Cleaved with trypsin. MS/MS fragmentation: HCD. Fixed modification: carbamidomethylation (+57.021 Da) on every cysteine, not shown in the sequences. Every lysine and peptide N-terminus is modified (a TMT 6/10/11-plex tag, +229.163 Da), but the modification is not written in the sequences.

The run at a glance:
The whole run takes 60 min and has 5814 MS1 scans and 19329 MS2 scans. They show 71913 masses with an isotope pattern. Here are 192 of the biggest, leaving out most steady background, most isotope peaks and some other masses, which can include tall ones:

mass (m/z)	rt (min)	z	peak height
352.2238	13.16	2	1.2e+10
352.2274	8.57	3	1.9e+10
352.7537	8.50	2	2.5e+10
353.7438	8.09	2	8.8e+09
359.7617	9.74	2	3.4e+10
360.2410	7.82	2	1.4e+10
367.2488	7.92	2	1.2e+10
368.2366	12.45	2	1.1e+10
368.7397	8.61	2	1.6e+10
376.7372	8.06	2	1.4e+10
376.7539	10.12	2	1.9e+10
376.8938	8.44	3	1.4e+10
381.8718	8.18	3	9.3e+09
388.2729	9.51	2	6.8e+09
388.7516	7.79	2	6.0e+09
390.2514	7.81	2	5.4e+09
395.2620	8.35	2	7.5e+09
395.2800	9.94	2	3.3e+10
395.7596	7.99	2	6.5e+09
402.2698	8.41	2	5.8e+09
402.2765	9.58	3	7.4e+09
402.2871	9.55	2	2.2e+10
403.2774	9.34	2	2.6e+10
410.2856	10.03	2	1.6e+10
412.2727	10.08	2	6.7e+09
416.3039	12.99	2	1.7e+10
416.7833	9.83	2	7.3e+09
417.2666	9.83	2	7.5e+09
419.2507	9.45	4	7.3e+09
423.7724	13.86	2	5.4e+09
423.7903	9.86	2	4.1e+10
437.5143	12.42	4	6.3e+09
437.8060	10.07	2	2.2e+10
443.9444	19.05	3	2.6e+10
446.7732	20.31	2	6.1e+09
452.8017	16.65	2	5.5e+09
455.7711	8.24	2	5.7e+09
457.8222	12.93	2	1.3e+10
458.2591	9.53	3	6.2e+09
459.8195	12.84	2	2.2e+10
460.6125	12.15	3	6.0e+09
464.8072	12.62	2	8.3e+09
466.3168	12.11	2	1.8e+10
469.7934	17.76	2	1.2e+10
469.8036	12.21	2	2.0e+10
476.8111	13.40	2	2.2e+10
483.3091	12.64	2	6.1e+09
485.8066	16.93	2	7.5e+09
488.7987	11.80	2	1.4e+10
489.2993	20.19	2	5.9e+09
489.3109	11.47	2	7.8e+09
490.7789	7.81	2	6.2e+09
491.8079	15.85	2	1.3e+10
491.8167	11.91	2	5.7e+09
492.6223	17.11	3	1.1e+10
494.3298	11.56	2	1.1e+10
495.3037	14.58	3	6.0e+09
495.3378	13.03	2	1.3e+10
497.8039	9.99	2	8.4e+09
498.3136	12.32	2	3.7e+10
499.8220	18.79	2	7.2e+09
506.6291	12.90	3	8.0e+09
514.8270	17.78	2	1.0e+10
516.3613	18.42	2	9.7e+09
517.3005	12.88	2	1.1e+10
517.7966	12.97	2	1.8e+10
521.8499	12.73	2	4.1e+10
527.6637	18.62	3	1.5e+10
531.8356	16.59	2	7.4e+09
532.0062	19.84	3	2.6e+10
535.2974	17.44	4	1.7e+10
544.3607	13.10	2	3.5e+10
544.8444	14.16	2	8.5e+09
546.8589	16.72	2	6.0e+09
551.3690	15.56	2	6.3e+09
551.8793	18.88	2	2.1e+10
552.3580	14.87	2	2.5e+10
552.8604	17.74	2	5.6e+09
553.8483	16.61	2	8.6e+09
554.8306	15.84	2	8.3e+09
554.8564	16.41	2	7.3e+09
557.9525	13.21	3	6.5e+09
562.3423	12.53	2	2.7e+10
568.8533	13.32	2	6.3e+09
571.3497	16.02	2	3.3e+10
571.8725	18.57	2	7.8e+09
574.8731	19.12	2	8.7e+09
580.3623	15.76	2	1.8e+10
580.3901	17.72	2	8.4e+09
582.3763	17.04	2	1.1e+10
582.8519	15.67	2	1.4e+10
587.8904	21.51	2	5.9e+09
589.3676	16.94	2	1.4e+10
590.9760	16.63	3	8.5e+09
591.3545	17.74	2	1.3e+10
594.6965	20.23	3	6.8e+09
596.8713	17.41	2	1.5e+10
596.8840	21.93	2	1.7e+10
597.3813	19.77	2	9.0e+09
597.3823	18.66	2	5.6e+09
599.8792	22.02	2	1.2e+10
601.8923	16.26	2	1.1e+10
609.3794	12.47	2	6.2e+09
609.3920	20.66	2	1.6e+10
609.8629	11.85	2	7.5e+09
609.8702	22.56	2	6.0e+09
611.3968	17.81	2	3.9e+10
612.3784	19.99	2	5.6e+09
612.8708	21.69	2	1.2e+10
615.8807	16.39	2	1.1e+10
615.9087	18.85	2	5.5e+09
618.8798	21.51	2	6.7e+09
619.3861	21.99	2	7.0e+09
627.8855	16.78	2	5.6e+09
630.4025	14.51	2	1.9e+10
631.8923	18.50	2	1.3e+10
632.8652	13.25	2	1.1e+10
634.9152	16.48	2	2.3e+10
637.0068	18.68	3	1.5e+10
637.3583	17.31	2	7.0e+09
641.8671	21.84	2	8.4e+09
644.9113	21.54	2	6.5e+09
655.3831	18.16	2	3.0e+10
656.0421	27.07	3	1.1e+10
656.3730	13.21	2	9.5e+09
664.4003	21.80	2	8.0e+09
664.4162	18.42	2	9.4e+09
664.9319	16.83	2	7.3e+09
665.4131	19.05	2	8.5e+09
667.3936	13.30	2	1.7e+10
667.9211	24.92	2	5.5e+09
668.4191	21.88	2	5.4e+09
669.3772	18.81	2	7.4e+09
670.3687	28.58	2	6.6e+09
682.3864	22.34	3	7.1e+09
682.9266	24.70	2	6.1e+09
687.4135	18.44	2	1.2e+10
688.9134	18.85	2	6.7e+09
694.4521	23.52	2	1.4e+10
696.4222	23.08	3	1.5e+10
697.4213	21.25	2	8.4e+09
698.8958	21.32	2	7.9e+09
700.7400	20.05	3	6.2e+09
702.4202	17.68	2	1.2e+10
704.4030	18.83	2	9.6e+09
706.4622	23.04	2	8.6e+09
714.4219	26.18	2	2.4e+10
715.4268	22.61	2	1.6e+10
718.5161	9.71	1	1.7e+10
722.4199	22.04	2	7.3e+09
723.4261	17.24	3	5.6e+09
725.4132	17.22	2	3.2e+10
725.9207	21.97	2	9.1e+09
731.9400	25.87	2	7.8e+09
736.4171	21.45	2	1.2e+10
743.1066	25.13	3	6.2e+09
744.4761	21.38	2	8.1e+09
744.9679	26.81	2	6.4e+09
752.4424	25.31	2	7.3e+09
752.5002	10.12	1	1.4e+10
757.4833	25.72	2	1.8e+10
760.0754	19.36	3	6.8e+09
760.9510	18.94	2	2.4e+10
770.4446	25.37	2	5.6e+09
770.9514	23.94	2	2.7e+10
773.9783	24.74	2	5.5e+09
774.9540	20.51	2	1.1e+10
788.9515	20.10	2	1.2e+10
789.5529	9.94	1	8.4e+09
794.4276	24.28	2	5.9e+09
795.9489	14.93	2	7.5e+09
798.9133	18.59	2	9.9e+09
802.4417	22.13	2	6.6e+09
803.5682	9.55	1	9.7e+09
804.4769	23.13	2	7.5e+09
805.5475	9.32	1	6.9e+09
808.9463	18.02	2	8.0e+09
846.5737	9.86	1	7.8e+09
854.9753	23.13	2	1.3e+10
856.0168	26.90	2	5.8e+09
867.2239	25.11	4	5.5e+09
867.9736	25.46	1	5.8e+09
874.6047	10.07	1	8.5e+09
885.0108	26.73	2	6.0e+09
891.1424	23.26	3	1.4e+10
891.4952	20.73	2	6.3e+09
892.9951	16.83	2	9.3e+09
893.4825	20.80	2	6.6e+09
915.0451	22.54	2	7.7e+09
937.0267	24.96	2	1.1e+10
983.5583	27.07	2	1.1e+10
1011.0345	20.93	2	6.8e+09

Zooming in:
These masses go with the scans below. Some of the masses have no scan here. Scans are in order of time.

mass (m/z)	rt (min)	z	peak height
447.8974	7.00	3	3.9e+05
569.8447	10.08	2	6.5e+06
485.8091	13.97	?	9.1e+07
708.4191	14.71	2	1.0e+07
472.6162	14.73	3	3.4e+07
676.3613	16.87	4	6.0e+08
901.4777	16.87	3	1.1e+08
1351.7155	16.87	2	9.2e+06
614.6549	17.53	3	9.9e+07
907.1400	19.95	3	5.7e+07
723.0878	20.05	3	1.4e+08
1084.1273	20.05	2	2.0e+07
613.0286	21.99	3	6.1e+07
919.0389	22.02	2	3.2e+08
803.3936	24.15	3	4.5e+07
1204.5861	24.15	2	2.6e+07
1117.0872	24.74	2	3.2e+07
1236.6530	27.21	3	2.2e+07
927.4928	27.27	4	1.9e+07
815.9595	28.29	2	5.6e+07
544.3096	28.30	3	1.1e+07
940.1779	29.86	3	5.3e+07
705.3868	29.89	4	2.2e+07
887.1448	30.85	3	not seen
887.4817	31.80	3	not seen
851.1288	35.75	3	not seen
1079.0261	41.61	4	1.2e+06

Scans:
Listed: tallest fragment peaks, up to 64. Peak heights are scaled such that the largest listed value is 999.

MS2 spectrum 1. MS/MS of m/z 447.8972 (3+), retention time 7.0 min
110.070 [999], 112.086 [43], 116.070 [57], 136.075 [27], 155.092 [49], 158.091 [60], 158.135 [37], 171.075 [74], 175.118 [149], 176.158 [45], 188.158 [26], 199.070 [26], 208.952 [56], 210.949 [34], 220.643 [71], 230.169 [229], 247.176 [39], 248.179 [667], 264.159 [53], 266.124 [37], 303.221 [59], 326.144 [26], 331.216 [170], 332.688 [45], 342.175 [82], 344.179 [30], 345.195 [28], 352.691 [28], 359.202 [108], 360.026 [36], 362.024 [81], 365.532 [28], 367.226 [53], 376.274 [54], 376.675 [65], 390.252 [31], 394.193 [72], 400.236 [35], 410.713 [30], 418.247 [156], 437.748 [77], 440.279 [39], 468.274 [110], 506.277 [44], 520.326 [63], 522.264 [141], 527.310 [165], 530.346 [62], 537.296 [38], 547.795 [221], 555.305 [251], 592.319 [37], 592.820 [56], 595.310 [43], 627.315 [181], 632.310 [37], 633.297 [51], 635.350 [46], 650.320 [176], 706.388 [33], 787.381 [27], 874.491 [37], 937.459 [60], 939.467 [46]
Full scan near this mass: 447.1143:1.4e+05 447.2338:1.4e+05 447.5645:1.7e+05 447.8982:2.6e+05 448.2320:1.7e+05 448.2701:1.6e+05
Candidate: TSHHQYPSR (prob. 99%)
Peak identities: {"imm H": 110.070, "imm R-NH3": 112.086, "imm Y": 136.075, "y1-NH3": 158.091, "y1": 175.118, "tag ion": 230.169, "int(HQ)": 266.124, "a1": 303.221, "b1": 331.216, "y3-NH3": 342.175, "y3": 359.202, "a2": 390.252, "y6²⁺": 394.193, "b2-H2O": 400.236, "b5²⁺": 410.713, "b2": 418.247, "y4": 522.264, "a3": 527.310, "b3-H2O": 537.296, "b3": 555.305, "y5-H2O": 632.310, "y5-NH3": 633.297, "y5": 650.320, "y6": 787.381}

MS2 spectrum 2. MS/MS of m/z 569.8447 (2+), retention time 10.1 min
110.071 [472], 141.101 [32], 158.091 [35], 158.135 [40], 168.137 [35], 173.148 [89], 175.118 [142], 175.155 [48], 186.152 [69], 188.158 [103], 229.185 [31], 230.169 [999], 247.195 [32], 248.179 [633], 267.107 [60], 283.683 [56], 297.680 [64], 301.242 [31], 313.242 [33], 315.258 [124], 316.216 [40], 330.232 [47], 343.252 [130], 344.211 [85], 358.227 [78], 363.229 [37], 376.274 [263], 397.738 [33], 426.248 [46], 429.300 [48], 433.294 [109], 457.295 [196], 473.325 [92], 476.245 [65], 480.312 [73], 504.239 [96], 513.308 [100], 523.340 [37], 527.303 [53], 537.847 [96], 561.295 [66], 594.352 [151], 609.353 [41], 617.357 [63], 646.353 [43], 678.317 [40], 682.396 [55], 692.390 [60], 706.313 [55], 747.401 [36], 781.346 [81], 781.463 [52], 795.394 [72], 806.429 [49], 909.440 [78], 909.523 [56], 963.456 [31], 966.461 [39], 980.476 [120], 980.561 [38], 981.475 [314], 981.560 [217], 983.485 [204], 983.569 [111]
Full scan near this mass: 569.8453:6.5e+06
Candidate: QVHISGIR (prob. 98%)
Peak identities: {"imm H": 110.071, "y1-NH3": 158.091, "y1": 175.118, "tag ion": 230.169, "a1": 330.232, "b1": 358.227, "b5²⁺": 397.738, "b6²⁺": 426.248, "a2": 429.300, "b2": 457.295, "b3": 594.352, "y6": 682.396, "y7": 781.463}

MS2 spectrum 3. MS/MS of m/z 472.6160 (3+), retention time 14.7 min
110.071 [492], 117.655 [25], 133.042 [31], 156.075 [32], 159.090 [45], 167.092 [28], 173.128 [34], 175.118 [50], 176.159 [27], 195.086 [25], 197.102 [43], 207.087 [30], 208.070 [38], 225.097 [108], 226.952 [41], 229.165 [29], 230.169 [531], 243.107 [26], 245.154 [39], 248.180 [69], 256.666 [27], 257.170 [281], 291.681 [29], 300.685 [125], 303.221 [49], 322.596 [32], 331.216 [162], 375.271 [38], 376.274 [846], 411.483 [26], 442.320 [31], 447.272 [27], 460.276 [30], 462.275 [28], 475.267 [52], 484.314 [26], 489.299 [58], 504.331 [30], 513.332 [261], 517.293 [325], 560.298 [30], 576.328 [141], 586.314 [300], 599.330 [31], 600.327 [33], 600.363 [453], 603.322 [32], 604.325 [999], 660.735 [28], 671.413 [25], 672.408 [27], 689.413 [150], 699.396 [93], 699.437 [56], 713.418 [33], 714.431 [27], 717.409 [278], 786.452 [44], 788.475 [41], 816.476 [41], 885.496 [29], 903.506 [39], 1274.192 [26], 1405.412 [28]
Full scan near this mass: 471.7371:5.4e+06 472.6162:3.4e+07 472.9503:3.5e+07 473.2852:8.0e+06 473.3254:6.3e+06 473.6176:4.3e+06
Candidate: TWSIVSHK (prob. 99%)
Peak identities: {"imm H": 110.071, "imm W": 159.090, "int(SH-CO)": 197.102, "int(SH-H2O)": 207.087, "int(SH)": 225.097, "tag ion": 230.169, "y2²⁺": 257.170, "y3-H2O²⁺": 291.681, "y3²⁺": 300.685, "a1": 303.221, "b1": 331.216, "y1": 376.274, "a2": 489.299, "y2": 513.332, "b2": 517.293, "a3": 576.328, "b3-H2O": 586.314, "y3": 600.363, "b3": 604.325, "a4": 689.413, "b4-H2O": 699.396, "y4": 699.437, "b4": 717.409, "b5": 816.476, "b6-H2O": 885.496, "b6": 903.506}

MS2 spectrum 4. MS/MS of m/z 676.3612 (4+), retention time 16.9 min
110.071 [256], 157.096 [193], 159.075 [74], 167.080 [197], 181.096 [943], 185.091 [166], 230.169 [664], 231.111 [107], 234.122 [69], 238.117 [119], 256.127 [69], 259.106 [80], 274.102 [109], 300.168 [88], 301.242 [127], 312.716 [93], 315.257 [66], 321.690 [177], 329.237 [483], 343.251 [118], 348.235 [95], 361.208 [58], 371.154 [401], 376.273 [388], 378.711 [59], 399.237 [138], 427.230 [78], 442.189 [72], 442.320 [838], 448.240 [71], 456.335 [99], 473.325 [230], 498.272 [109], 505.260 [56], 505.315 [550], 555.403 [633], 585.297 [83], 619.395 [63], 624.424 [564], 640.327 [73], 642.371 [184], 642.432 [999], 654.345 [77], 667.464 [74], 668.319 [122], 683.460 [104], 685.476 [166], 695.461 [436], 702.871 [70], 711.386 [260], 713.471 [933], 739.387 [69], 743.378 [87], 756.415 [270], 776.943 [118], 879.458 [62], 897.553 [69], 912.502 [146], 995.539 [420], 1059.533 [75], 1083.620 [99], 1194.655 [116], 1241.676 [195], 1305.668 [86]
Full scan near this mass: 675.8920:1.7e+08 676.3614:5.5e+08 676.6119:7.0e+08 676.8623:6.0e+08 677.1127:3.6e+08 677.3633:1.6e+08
Candidate: VIISTPSADAPMFVMGVNHEK selected as M+1 (prob. 90%)
Peak identities: {"imm H": 110.071, "int(GV)": 157.096, "int(SA)": 159.075, "int(PS-H2O)": 167.080, "int(PS)": 185.091, "tag ion": 230.169, "int(PSA-H2O)": 238.117, "int(PSA)": 256.127, "int(SAD)": 274.102, "a1": 301.242, "y3²⁺": 321.690, "b1": 329.237, "int(PSAD)": 371.154, "y1": 376.273, "y4²⁺": 378.711, "int(PSADA)": 442.189, "b2": 442.320, "y6-NH3²⁺": 448.240, "y2": 505.315, "b3": 555.403, "b4-H2O": 624.424, "y3": 642.371, "b4": 642.432, "y4-NH3": 739.387, "y4": 756.415, "y6": 912.502}

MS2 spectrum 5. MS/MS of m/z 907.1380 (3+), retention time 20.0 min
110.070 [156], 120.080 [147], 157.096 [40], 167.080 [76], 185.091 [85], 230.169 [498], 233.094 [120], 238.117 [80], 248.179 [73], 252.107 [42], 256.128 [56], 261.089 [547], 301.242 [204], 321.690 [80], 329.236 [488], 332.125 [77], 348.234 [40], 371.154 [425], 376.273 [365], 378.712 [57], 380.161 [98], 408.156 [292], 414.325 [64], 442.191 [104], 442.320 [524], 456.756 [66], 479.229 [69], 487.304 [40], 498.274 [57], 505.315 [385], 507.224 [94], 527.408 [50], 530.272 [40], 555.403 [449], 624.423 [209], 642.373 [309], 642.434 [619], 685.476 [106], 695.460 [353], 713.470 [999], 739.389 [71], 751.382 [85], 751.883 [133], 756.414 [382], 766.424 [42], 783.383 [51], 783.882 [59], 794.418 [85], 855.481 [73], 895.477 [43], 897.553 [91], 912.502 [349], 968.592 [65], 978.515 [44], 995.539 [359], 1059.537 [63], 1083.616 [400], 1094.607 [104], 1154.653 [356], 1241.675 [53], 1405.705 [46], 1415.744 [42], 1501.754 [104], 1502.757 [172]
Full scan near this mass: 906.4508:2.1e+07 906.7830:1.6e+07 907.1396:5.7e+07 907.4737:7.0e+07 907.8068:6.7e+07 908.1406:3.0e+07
Candidate: VIISTPSADAPMFVM(ox)GVNHEK selected as M+2 (prob. 75%); or VIISTPSADAPM(ox)FVMGVNHEK selected as M+2 (prob. 10%)
Peak identities for the first candidate: {"imm H": 110.070, "imm F": 120.080, "int(GV)": 157.096, "int(PS-H2O)": 167.080, "int(PS)": 185.091, "tag ion": 230.169, "int(PSA-H2O)": 238.117, "int(NH)": 252.107, "int(PSA)": 256.128, "a1": 301.242, "y3²⁺": 321.690, "b1": 329.236, "int(PSAD)": 371.154, "y1": 376.273, "y4²⁺": 378.712, "a2": 414.325, "int(PSADA)": 442.191, "b2": 442.320, "y6²⁺": 456.756, "y2-H2O": 487.304, "y7-CH4SO²⁺": 498.274, "y2": 505.315, "a3": 527.408, "y7²⁺": 530.272, "b3": 555.403, "b4-H2O": 624.423, "y3": 642.373, "b4": 642.434, "y4-NH3": 739.389, "y4": 756.414, "y5": 855.481, "y6-NH3": 895.477, "y6": 912.502, "y7-CH4SO": 995.539, "y7": 1059.537, "y8-CH4SO": 1094.607, "y9-CH4SO": 1241.675}

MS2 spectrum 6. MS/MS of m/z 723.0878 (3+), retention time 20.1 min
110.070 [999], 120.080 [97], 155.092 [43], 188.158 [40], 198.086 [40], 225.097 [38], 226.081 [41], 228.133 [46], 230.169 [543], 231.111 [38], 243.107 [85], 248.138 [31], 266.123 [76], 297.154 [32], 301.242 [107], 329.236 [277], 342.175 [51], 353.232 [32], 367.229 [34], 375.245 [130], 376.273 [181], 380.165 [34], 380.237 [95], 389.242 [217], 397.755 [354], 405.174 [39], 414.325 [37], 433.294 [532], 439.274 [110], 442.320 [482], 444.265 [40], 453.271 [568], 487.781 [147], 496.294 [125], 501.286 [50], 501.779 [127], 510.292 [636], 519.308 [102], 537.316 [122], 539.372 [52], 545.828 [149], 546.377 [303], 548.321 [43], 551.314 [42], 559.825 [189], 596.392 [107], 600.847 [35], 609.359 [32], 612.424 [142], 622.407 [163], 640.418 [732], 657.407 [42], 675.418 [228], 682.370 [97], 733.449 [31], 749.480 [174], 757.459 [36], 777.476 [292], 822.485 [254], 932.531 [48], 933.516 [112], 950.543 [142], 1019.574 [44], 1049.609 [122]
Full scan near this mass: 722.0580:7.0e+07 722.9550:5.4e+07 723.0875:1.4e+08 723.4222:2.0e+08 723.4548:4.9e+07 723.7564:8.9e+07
Candidate: VLPTHQNVVQFELGK (prob. 99%)
Peak identities: {"imm H": 110.070, "imm F": 120.080, "int(VQ)": 228.133, "tag ion": 230.169, "int(QN)": 243.107, "int(HQ)": 266.123, "a1": 301.242, "b1": 329.236, "int(QNV)": 342.175, "y1": 376.273, "int(HQN)": 380.165, "b5-H2O²⁺": 380.237, "b5²⁺": 389.242, "int(QFE)": 405.174, "a2": 414.325, "y2": 433.294, "b2": 442.320, "b6-H2O²⁺": 444.265, "b6²⁺": 453.271, "b7-H2O²⁺": 501.286, "b7-NH3²⁺": 501.779, "b7²⁺": 510.292, "b3": 539.372, "y3": 546.377, "b8-NH3²⁺": 551.314, "b8²⁺": 559.825, "b9-NH3²⁺": 600.847, "b9²⁺": 609.359, "a4": 612.424, "b4-H2O": 622.407, "b4": 640.418, "y4-H2O": 657.407, "y4": 675.418, "a5": 749.480, "b5": 777.476, "y5": 822.485, "y6-H2O": 932.531, "y6-NH3": 933.516, "y6": 950.543, "b7": 1019.574, "y7": 1049.609}

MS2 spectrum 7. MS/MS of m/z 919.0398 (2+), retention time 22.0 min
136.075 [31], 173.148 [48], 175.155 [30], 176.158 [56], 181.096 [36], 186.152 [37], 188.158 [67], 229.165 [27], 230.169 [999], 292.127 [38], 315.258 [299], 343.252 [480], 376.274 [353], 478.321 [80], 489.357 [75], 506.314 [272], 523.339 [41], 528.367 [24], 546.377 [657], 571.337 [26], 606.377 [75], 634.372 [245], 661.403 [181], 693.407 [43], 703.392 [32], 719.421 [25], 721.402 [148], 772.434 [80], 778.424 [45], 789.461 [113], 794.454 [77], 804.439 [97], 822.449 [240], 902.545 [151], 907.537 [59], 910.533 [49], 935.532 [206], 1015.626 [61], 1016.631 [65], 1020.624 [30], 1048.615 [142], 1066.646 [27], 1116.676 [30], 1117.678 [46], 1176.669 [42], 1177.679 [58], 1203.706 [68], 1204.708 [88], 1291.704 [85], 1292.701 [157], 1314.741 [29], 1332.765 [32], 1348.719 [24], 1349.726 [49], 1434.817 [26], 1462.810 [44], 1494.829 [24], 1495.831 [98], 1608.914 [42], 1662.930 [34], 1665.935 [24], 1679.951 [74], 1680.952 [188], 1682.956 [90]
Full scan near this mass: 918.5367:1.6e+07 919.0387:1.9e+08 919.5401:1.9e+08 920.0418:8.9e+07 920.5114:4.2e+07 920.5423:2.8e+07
Candidate: LYQSTLLQDGLK (prob. 99%)
Peak identities: {"imm Y": 136.075, "tag ion": 230.169, "int(YQ)": 292.127, "a1": 315.258, "b1": 343.252, "y1": 376.274, "a2": 478.321, "y2": 489.357, "b2": 506.314, "y3-H2O": 528.367, "y3": 546.377, "a3": 606.377, "b3": 634.372, "y4": 661.403, "a4": 693.407, "b4-H2O": 703.392, "b4": 721.402, "y5-NH3": 772.434, "y5": 789.461, "a5": 794.454, "b5-H2O": 804.439, "b5": 822.449, "y6": 902.545, "a6": 907.537, "precursor-NH3²⁺": 910.533, "b6": 935.532, "y7": 1015.626, "y7 iso1": 1016.631, "a7": 1020.624, "b7": 1048.615, "y8": 1116.676, "b8": 1176.669, "b8 iso1": 1177.679, "y9": 1203.706, "y9 iso1": 1204.708, "b9": 1291.704, "y10-NH3": 1314.741, "b10": 1348.719, "y11": 1494.829}

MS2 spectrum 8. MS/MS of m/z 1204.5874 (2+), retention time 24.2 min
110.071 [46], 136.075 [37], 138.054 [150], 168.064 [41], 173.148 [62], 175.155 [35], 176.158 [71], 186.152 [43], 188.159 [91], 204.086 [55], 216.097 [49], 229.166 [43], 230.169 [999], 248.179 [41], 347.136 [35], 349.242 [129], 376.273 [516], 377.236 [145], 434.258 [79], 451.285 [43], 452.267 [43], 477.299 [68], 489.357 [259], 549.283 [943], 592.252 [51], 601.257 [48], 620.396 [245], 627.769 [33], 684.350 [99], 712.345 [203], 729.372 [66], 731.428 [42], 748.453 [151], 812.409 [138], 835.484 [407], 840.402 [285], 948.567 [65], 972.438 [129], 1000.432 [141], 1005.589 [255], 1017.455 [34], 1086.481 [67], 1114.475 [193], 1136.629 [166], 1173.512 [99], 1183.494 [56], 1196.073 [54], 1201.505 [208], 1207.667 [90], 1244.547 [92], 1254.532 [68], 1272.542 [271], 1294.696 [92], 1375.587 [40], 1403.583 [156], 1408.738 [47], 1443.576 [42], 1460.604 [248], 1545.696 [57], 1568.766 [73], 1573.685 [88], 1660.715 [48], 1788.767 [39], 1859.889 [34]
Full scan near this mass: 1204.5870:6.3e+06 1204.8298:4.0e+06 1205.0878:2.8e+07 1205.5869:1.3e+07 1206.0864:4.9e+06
Candidate: FGDYQCNSAMGISQMLK (prob. 99%)
Peak identities: {"imm Y": 136.075, "int(SQ)": 216.097, "tag ion": 230.169, "int(SQM)": 347.136, "a1": 349.242, "y1": 376.273, "b1": 377.236, "b2": 434.258, "y2": 489.357, "b3": 549.283, "y3": 620.396, "a4": 684.350, "b4": 712.345, "y4-NH3": 731.428, "y4": 748.453, "a5": 812.409, "y5": 835.484, "b5": 840.402, "y6": 948.567, "a6": 972.438, "b6": 1000.432, "y7": 1005.589, "a7": 1086.481, "b7": 1114.475, "y8": 1136.629, "a8": 1173.512, "b8-H2O": 1183.494, "precursor-NH3²⁺": 1196.073, "b8": 1201.505, "y9": 1207.667, "a9": 1244.547, "b9-H2O": 1254.532, "b9": 1272.542, "y10": 1294.696, "a10": 1375.587, "b10": 1403.583, "y11": 1408.738, "b11-NH3": 1443.576, "b11": 1460.604, "a12": 1545.696, "y12": 1568.766, "b12": 1573.685, "b13": 1660.715, "b14": 1788.767, "y14": 1859.889}

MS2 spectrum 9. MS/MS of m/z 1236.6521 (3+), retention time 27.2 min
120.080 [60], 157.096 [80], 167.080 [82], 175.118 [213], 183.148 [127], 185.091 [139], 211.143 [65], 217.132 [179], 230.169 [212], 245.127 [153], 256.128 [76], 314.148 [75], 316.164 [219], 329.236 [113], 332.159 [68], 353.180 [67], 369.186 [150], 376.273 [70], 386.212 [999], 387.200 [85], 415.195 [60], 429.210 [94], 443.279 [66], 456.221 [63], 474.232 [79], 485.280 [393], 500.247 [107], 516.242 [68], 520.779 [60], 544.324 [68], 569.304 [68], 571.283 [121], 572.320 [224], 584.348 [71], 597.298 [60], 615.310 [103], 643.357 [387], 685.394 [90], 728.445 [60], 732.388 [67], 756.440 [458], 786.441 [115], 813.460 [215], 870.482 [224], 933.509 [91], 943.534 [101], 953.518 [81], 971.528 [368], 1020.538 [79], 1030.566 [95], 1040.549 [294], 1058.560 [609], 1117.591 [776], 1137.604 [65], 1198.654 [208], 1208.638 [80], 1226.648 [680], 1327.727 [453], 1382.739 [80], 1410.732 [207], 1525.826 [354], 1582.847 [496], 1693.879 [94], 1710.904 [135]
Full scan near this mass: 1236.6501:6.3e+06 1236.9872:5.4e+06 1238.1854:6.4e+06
Candidate: VNEALGGTSPAPSPFAASLQGPTPLPSFTTVVPNR selected as M+1 (prob. 99%)
Peak identities: {"imm F": 120.080, "int(SP-CO)": 157.096, "int(SP-H2O)": 167.080, "y1": 175.118, "int(PL-CO)": 183.148, "int(SP)": 185.091, "int(PL)": 211.143, "int(PF-CO)": 217.132, "tag ion": 230.169, "int(PF)": 245.127, "int(SPA)": 256.128, "int(SPF-H2O)": 314.148, "int(PFA)": 316.164, "b1": 329.236, "int(SPF)": 332.159, "int(SPAP)": 353.180, "y3-NH3": 369.186, "y3": 386.212, "int(PFAA)": 387.200, "int(PSPF)": 429.210, "b2": 443.279, "int(PFAAS)": 474.232, "y4": 485.280, "int(PSPFA)": 500.247, "a3": 544.324, "int(PSPFAA)": 571.283, "b3": 572.320, "y5": 584.348, "int(PAPSPF)": 597.298, "b4": 643.357, "y6": 685.394, "a5": 728.445, "b5": 756.440, "y7": 786.441, "b6": 813.460, "b7": 870.482, "y8": 933.509, "a8": 943.534, "b8-H2O": 953.518, "b8": 971.528, "y9": 1020.538, "a9": 1030.566, "b9-H2O": 1040.549, "b9": 1058.560, "y10": 1117.591, "b10-H2O": 1137.604, "a11": 1198.654, "b11-H2O": 1208.638, "b11": 1226.648, "y12": 1327.727, "a13": 1382.739, "b13": 1410.732, "y14": 1525.826, "y15": 1582.847, "y16-NH3": 1693.879, "y16": 1710.904}

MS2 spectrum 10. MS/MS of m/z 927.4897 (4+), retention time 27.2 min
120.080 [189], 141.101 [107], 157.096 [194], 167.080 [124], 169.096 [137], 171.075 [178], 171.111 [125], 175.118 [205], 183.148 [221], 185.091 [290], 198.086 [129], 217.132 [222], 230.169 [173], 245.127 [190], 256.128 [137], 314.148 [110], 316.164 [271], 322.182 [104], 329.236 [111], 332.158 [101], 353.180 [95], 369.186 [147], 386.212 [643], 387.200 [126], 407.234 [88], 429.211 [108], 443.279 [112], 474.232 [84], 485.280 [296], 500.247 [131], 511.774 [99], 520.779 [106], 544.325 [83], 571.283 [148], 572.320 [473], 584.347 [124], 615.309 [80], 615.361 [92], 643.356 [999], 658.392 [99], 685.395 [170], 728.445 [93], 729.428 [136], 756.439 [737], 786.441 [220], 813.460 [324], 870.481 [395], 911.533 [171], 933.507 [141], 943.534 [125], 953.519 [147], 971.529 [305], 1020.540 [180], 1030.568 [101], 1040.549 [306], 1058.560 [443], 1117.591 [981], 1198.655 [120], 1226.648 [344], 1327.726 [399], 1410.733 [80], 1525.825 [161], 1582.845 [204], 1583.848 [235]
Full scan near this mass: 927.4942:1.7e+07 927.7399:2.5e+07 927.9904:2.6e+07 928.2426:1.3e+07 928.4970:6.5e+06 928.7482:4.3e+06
Candidate: VNEALGGTSPAPSPFAASLQGPTPLPSFTTVVPNR (prob. 99%)
Peak identities: {"imm F": 120.080, "int(PA-CO)": 141.101, "int(SP-CO)": 157.096, "int(SP-H2O)": 167.080, "int(PA)": 169.096, "int(LG)": 171.111, "y1": 175.118, "int(SP)": 185.091, "int(PF-CO)": 217.132, "tag ion": 230.169, "int(PF)": 245.127, "int(SPA)": 256.128, "int(SPF-H2O)": 314.148, "int(PFA)": 316.164, "b1": 329.236, "int(SPF)": 332.158, "int(SPAP)": 353.180, "y3-NH3": 369.186, "y3": 386.212, "int(PFAA)": 387.200, "int(PSPF)": 429.211, "b2": 443.279, "int(PFAAS)": 474.232, "y4": 485.280, "int(PSPFA)": 500.247, "a3": 544.325, "int(PSPFAA)": 571.283, "b3": 572.320, "y5": 584.347, "a4": 615.361, "b4": 643.356, "y6": 685.395, "a5": 728.445, "b5": 756.439, "y7": 786.441, "b6": 813.460, "b7": 870.481, "y8": 933.507, "a8": 943.534, "b8-H2O": 953.519, "b8": 971.529, "y9": 1020.540, "a9": 1030.568, "b9-H2O": 1040.549, "b9": 1058.560, "y10": 1117.591, "a11": 1198.655, "b11": 1226.648, "y12": 1327.726, "b13": 1410.733, "y14": 1525.825, "y15": 1582.845, "y15 iso1": 1583.848}

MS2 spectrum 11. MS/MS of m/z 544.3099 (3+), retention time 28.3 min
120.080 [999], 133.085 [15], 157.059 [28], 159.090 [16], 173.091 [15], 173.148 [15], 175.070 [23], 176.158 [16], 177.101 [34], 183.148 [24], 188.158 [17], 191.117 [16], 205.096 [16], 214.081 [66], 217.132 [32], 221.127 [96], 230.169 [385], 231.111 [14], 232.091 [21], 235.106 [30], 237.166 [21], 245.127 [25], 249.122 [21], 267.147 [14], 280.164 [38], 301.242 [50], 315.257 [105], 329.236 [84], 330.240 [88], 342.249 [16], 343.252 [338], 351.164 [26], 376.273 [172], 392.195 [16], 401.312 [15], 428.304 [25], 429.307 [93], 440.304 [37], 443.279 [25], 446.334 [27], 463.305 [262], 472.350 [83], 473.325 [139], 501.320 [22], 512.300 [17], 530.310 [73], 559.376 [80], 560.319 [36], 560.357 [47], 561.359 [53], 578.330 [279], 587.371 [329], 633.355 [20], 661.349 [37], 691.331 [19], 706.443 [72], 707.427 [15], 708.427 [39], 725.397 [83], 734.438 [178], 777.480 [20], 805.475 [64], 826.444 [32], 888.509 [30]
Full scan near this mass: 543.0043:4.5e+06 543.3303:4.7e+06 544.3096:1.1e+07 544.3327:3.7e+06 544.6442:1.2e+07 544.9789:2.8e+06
Candidate: IPFFATFDSK (prob. 99%)
Peak identities: {"imm F": 120.080, "int(AT)": 173.091, "int(PF-CO)": 217.132, "int(TF-CO)": 221.127, "tag ion": 230.169, "int(TF-H2O)": 231.111, "int(PF)": 245.127, "int(TF)": 249.122, "a1": 315.257, "b1": 343.252, "y1": 376.273, "int(PFF)": 392.195, "b2": 440.304, "y2": 463.305, "a3": 559.376, "y3-H2O": 560.319, "y3": 578.330, "b3": 587.371, "a4": 706.443, "y4": 725.397, "b4": 734.438, "a5": 777.480, "b5": 805.475, "y5": 826.444, "b6-H2O": 888.509}

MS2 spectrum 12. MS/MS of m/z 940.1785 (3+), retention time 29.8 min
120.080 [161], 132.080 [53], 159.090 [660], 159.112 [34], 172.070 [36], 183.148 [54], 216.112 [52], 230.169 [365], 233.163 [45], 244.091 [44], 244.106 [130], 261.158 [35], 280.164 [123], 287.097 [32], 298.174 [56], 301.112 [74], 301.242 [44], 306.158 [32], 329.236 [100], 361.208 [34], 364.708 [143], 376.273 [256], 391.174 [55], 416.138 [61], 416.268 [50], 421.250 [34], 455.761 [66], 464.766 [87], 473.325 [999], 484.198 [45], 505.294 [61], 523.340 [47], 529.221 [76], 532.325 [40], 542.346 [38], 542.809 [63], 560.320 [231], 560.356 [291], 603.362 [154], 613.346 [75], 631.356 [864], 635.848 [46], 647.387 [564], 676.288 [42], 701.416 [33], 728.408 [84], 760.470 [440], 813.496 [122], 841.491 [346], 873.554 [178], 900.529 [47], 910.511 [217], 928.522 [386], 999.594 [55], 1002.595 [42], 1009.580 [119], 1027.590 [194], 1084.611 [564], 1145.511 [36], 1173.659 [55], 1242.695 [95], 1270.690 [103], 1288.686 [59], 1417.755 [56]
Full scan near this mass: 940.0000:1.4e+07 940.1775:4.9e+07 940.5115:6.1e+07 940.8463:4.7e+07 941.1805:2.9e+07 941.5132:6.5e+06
Candidate: VSGSAPISVGWFLDGNEIISSPK (prob. 99%)
Peak identities: {"imm F": 120.080, "imm W": 159.090, "int(GN)": 172.070, "int(GW-CO)": 216.112, "tag ion": 230.169, "int(FL-CO)": 233.163, "int(NE)": 244.091, "int(GW)": 244.106, "int(FL)": 261.158, "int(PIS-H2O)": 280.164, "int(DGN)": 287.097, "int(PIS)": 298.174, "int(GNE)": 301.112, "a1": 301.242, "b1": 329.236, "y1": 376.273, "int(GWF)": 391.174, "int(DGNE)": 416.138, "b2": 416.268, "y2": 473.325, "a4": 532.325, "y3-H2O": 542.346, "b4": 560.320, "y3": 560.356, "a5": 603.362, "b5-H2O": 613.346, "b5": 631.356, "y4": 647.387, "b6": 728.408, "y5": 760.470, "a7": 813.496, "b7": 841.491, "y6": 873.554, "a8": 900.529, "b8-H2O": 910.511, "b8": 928.522, "a9": 999.594, "y7": 1002.595, "b9-H2O": 1009.580, "b9": 1027.590, "b10": 1084.611, "y9": 1173.659, "a11": 1242.695, "b11": 1270.690, "y10": 1288.686, "b12": 1417.755}

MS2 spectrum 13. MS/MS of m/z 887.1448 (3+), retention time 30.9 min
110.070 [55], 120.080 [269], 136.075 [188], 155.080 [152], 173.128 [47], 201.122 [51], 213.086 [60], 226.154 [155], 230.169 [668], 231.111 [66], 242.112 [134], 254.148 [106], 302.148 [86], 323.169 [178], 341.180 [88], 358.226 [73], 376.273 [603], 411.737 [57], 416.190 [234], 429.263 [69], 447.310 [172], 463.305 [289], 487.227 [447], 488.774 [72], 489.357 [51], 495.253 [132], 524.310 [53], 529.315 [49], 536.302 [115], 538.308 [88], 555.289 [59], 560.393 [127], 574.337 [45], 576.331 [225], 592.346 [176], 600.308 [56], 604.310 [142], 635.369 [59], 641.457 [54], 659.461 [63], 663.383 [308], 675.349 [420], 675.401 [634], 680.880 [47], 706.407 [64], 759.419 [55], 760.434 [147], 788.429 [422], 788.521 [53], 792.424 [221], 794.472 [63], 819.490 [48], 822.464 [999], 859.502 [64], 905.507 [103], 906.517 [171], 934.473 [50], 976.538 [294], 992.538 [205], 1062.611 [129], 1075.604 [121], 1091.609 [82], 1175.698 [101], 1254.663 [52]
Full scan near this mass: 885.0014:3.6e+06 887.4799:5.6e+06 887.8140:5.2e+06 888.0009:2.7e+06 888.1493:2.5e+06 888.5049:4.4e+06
Candidate: QAFVFPGVSATAYVSLEAESK (prob. 99%)
Peak identities: {"imm F": 120.080, "imm Y": 136.075, "int(PG)": 155.080, "int(SL-CO)": 173.128, "int(SL)": 201.122, "tag ion": 230.169, "int(PGV)": 254.148, "int(FPG)": 302.148, "int(PGVS)": 341.180, "b1": 358.226, "y1": 376.273, "b2": 429.263, "y2": 463.305, "y3-H2O": 574.337, "b3": 576.331, "y3": 592.346, "y4": 663.383, "b4": 675.401, "y5": 792.424, "a5": 794.472, "b5": 822.464, "y6": 905.507, "b7": 976.538, "y7": 992.538, "b8": 1075.604, "y8": 1091.609, "y9": 1254.663}

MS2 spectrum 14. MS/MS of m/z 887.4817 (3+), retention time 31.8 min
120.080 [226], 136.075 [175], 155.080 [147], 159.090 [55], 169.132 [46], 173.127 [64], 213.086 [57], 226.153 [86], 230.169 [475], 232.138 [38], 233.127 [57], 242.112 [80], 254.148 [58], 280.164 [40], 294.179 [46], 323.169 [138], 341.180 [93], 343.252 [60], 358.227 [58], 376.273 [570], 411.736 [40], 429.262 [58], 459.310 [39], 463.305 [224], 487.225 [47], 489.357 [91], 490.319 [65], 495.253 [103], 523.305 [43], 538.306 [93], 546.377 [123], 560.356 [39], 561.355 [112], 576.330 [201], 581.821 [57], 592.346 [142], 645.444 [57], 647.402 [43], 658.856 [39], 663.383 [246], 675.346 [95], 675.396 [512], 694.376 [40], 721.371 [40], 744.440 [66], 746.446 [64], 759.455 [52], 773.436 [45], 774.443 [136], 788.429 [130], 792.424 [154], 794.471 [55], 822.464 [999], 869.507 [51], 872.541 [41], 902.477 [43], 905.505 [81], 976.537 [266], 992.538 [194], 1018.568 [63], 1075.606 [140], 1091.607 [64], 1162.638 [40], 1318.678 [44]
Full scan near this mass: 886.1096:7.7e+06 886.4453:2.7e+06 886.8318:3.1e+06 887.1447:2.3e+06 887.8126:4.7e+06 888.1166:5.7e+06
Candidate: QAFVFPGVSATAYVSLEAESK selected as M+1 (prob. 99%)
Peak identities: {"imm F": 120.080, "imm Y": 136.075, "int(PG)": 155.080, "tag ion": 230.169, "int(PGV)": 254.148, "int(PGVS)": 341.180, "b1": 358.227, "y1": 376.273, "b2": 429.262, "y2": 463.305, "b3": 576.330, "y3": 592.346, "a4": 647.402, "y4": 663.383, "b4": 675.396, "y5": 792.424, "a5": 794.471, "b5": 822.464, "y6": 905.505, "b7": 976.537, "y7": 992.538, "b8": 1075.606, "y8": 1091.607, "b9": 1162.638}

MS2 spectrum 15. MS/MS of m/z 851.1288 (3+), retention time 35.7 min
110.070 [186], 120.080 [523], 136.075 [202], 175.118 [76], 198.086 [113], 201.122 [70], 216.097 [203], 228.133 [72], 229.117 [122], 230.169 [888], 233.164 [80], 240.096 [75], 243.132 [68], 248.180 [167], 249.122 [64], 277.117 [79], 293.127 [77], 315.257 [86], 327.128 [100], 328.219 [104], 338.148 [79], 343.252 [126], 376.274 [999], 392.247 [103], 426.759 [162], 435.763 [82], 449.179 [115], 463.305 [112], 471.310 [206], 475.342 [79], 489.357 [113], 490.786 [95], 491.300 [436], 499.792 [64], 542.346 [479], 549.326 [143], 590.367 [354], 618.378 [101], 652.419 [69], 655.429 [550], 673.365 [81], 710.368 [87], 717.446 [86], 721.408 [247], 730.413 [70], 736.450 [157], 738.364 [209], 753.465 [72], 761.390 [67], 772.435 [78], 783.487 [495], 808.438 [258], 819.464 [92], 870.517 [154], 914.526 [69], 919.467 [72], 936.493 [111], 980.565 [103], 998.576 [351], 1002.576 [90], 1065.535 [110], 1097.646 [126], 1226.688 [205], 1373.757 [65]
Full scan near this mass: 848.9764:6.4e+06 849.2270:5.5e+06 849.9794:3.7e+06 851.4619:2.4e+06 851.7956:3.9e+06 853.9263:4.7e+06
Candidate: LQALQSQVEFLEQSMVDK (prob. 99%)
Peak identities: {"imm F": 120.080, "int(QS-H2O)": 198.086, "int(VE-CO)": 201.122, "int(QS)": 216.097, "int(QV)": 228.133, "int(VE)": 229.117, "tag ion": 230.169, "int(LE)": 243.132, "int(EF-CO)": 249.122, "int(EF)": 277.117, "a1": 315.257, "b1": 343.252, "y1": 376.274, "b2": 471.310, "y2": 491.300, "b3": 542.346, "y3": 590.367, "b4": 655.429, "y4": 721.408, "b5": 783.487, "y5": 808.438, "b6": 870.517, "y6-NH3": 919.467, "y6": 936.493, "b7-H2O": 980.565, "b7": 998.576, "y7": 1065.535, "b8": 1097.646, "b9": 1226.688, "b10": 1373.757}

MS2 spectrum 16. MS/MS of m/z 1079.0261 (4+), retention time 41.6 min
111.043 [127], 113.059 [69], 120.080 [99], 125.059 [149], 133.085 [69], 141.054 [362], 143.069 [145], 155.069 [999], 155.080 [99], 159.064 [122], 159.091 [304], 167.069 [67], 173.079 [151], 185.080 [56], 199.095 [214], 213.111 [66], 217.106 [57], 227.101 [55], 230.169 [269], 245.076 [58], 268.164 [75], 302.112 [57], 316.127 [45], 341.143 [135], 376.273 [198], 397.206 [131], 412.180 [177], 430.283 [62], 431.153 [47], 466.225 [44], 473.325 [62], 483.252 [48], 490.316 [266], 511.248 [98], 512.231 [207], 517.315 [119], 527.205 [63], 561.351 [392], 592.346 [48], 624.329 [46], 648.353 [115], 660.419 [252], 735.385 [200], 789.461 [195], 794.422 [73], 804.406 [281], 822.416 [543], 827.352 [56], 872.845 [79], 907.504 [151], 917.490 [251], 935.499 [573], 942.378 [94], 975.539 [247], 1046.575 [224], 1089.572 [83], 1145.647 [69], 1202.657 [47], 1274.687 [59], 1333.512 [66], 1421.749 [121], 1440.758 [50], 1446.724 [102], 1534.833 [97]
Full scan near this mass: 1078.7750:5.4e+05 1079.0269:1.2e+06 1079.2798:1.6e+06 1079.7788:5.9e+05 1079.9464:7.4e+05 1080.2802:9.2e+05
Candidate: SLSMSSLPGLEDWEDEFDPENAVLFEVAWEVANK selected as M+1 (prob. 98%)
Peak identities: {"imm F": 120.080, "int(PG)": 155.080, "imm W": 159.091, "int(PE)": 227.101, "tag ion": 230.169, "int(ED)": 245.076, "int(LPG)": 268.164, "int(DW)": 302.112, "int(WE)": 316.127, "int(PEN)": 341.143, "y1": 376.273, "int(PGLE)": 397.206, "int(PENA)": 412.180, "b2": 430.283, "int(EDW)": 431.153, "y2": 490.316, "int(PENAV)": 511.248, "int(PGLED)": 512.231, "b3": 517.315, "y3": 561.351, "int(PENAVL)": 624.329, "b4": 648.353, "y4": 660.419, "b5": 735.385, "y5": 789.461, "a6": 794.422, "b6-H2O": 804.406, "b6": 822.416, "a7": 907.504, "b7-H2O": 917.490, "b7": 935.499, "y6": 975.539, "y7": 1046.575, "b9": 1089.572, "y8": 1145.647, "b10": 1202.657, "y9": 1274.687, "y10": 1421.749, "b12": 1446.724, "y11": 1534.833}

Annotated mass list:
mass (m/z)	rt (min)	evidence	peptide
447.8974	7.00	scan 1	TSHHQYPSR
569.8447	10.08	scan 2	QVHISGIR
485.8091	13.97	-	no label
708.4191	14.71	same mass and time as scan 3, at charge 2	TWSIVSHK
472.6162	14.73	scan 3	TWSIVSHK
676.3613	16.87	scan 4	VIISTPSADAPMFVMGVNHEK selected as M+1
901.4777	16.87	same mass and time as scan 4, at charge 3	VIISTPSADAPMFVMGVNHEK selected as M+1
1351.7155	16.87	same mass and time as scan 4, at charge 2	VIISTPSADAPMFVMGVNHEK selected as M+1
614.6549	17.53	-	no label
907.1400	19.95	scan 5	VIISTPSADAPMFVM(ox)GVNHEK selected as M+2 (site uncertain)
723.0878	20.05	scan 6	VLPTHQNVVQFELGK
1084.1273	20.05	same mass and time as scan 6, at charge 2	VLPTHQNVVQFELGK
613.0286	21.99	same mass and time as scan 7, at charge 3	LYQSTLLQDGLK
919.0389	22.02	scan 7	LYQSTLLQDGLK
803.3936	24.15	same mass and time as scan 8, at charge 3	FGDYQCNSAMGISQMLK
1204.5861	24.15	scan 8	FGDYQCNSAMGISQMLK
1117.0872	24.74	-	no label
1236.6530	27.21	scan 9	VNEALGGTSPAPSPFAASLQGPTPLPSFTTVVPNR selected as M+1
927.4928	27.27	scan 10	VNEALGGTSPAPSPFAASLQGPTPLPSFTTVVPNR
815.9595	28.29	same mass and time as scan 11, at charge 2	IPFFATFDSK
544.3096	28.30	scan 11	IPFFATFDSK
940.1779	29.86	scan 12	VSGSAPISVGWFLDGNEIISSPK
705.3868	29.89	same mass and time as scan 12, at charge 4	VSGSAPISVGWFLDGNEIISSPK
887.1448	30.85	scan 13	QAFVFPGVSATAYVSLEAESK
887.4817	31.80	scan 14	QAFVFPGVSATAYVSLEAESK selected as M+1
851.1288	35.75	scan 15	LQALQSQVEFLEQSMVDK
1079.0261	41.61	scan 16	SLSMSSLPGLEDWEDEFDPENAVLFEVAWEVANK selected as M+1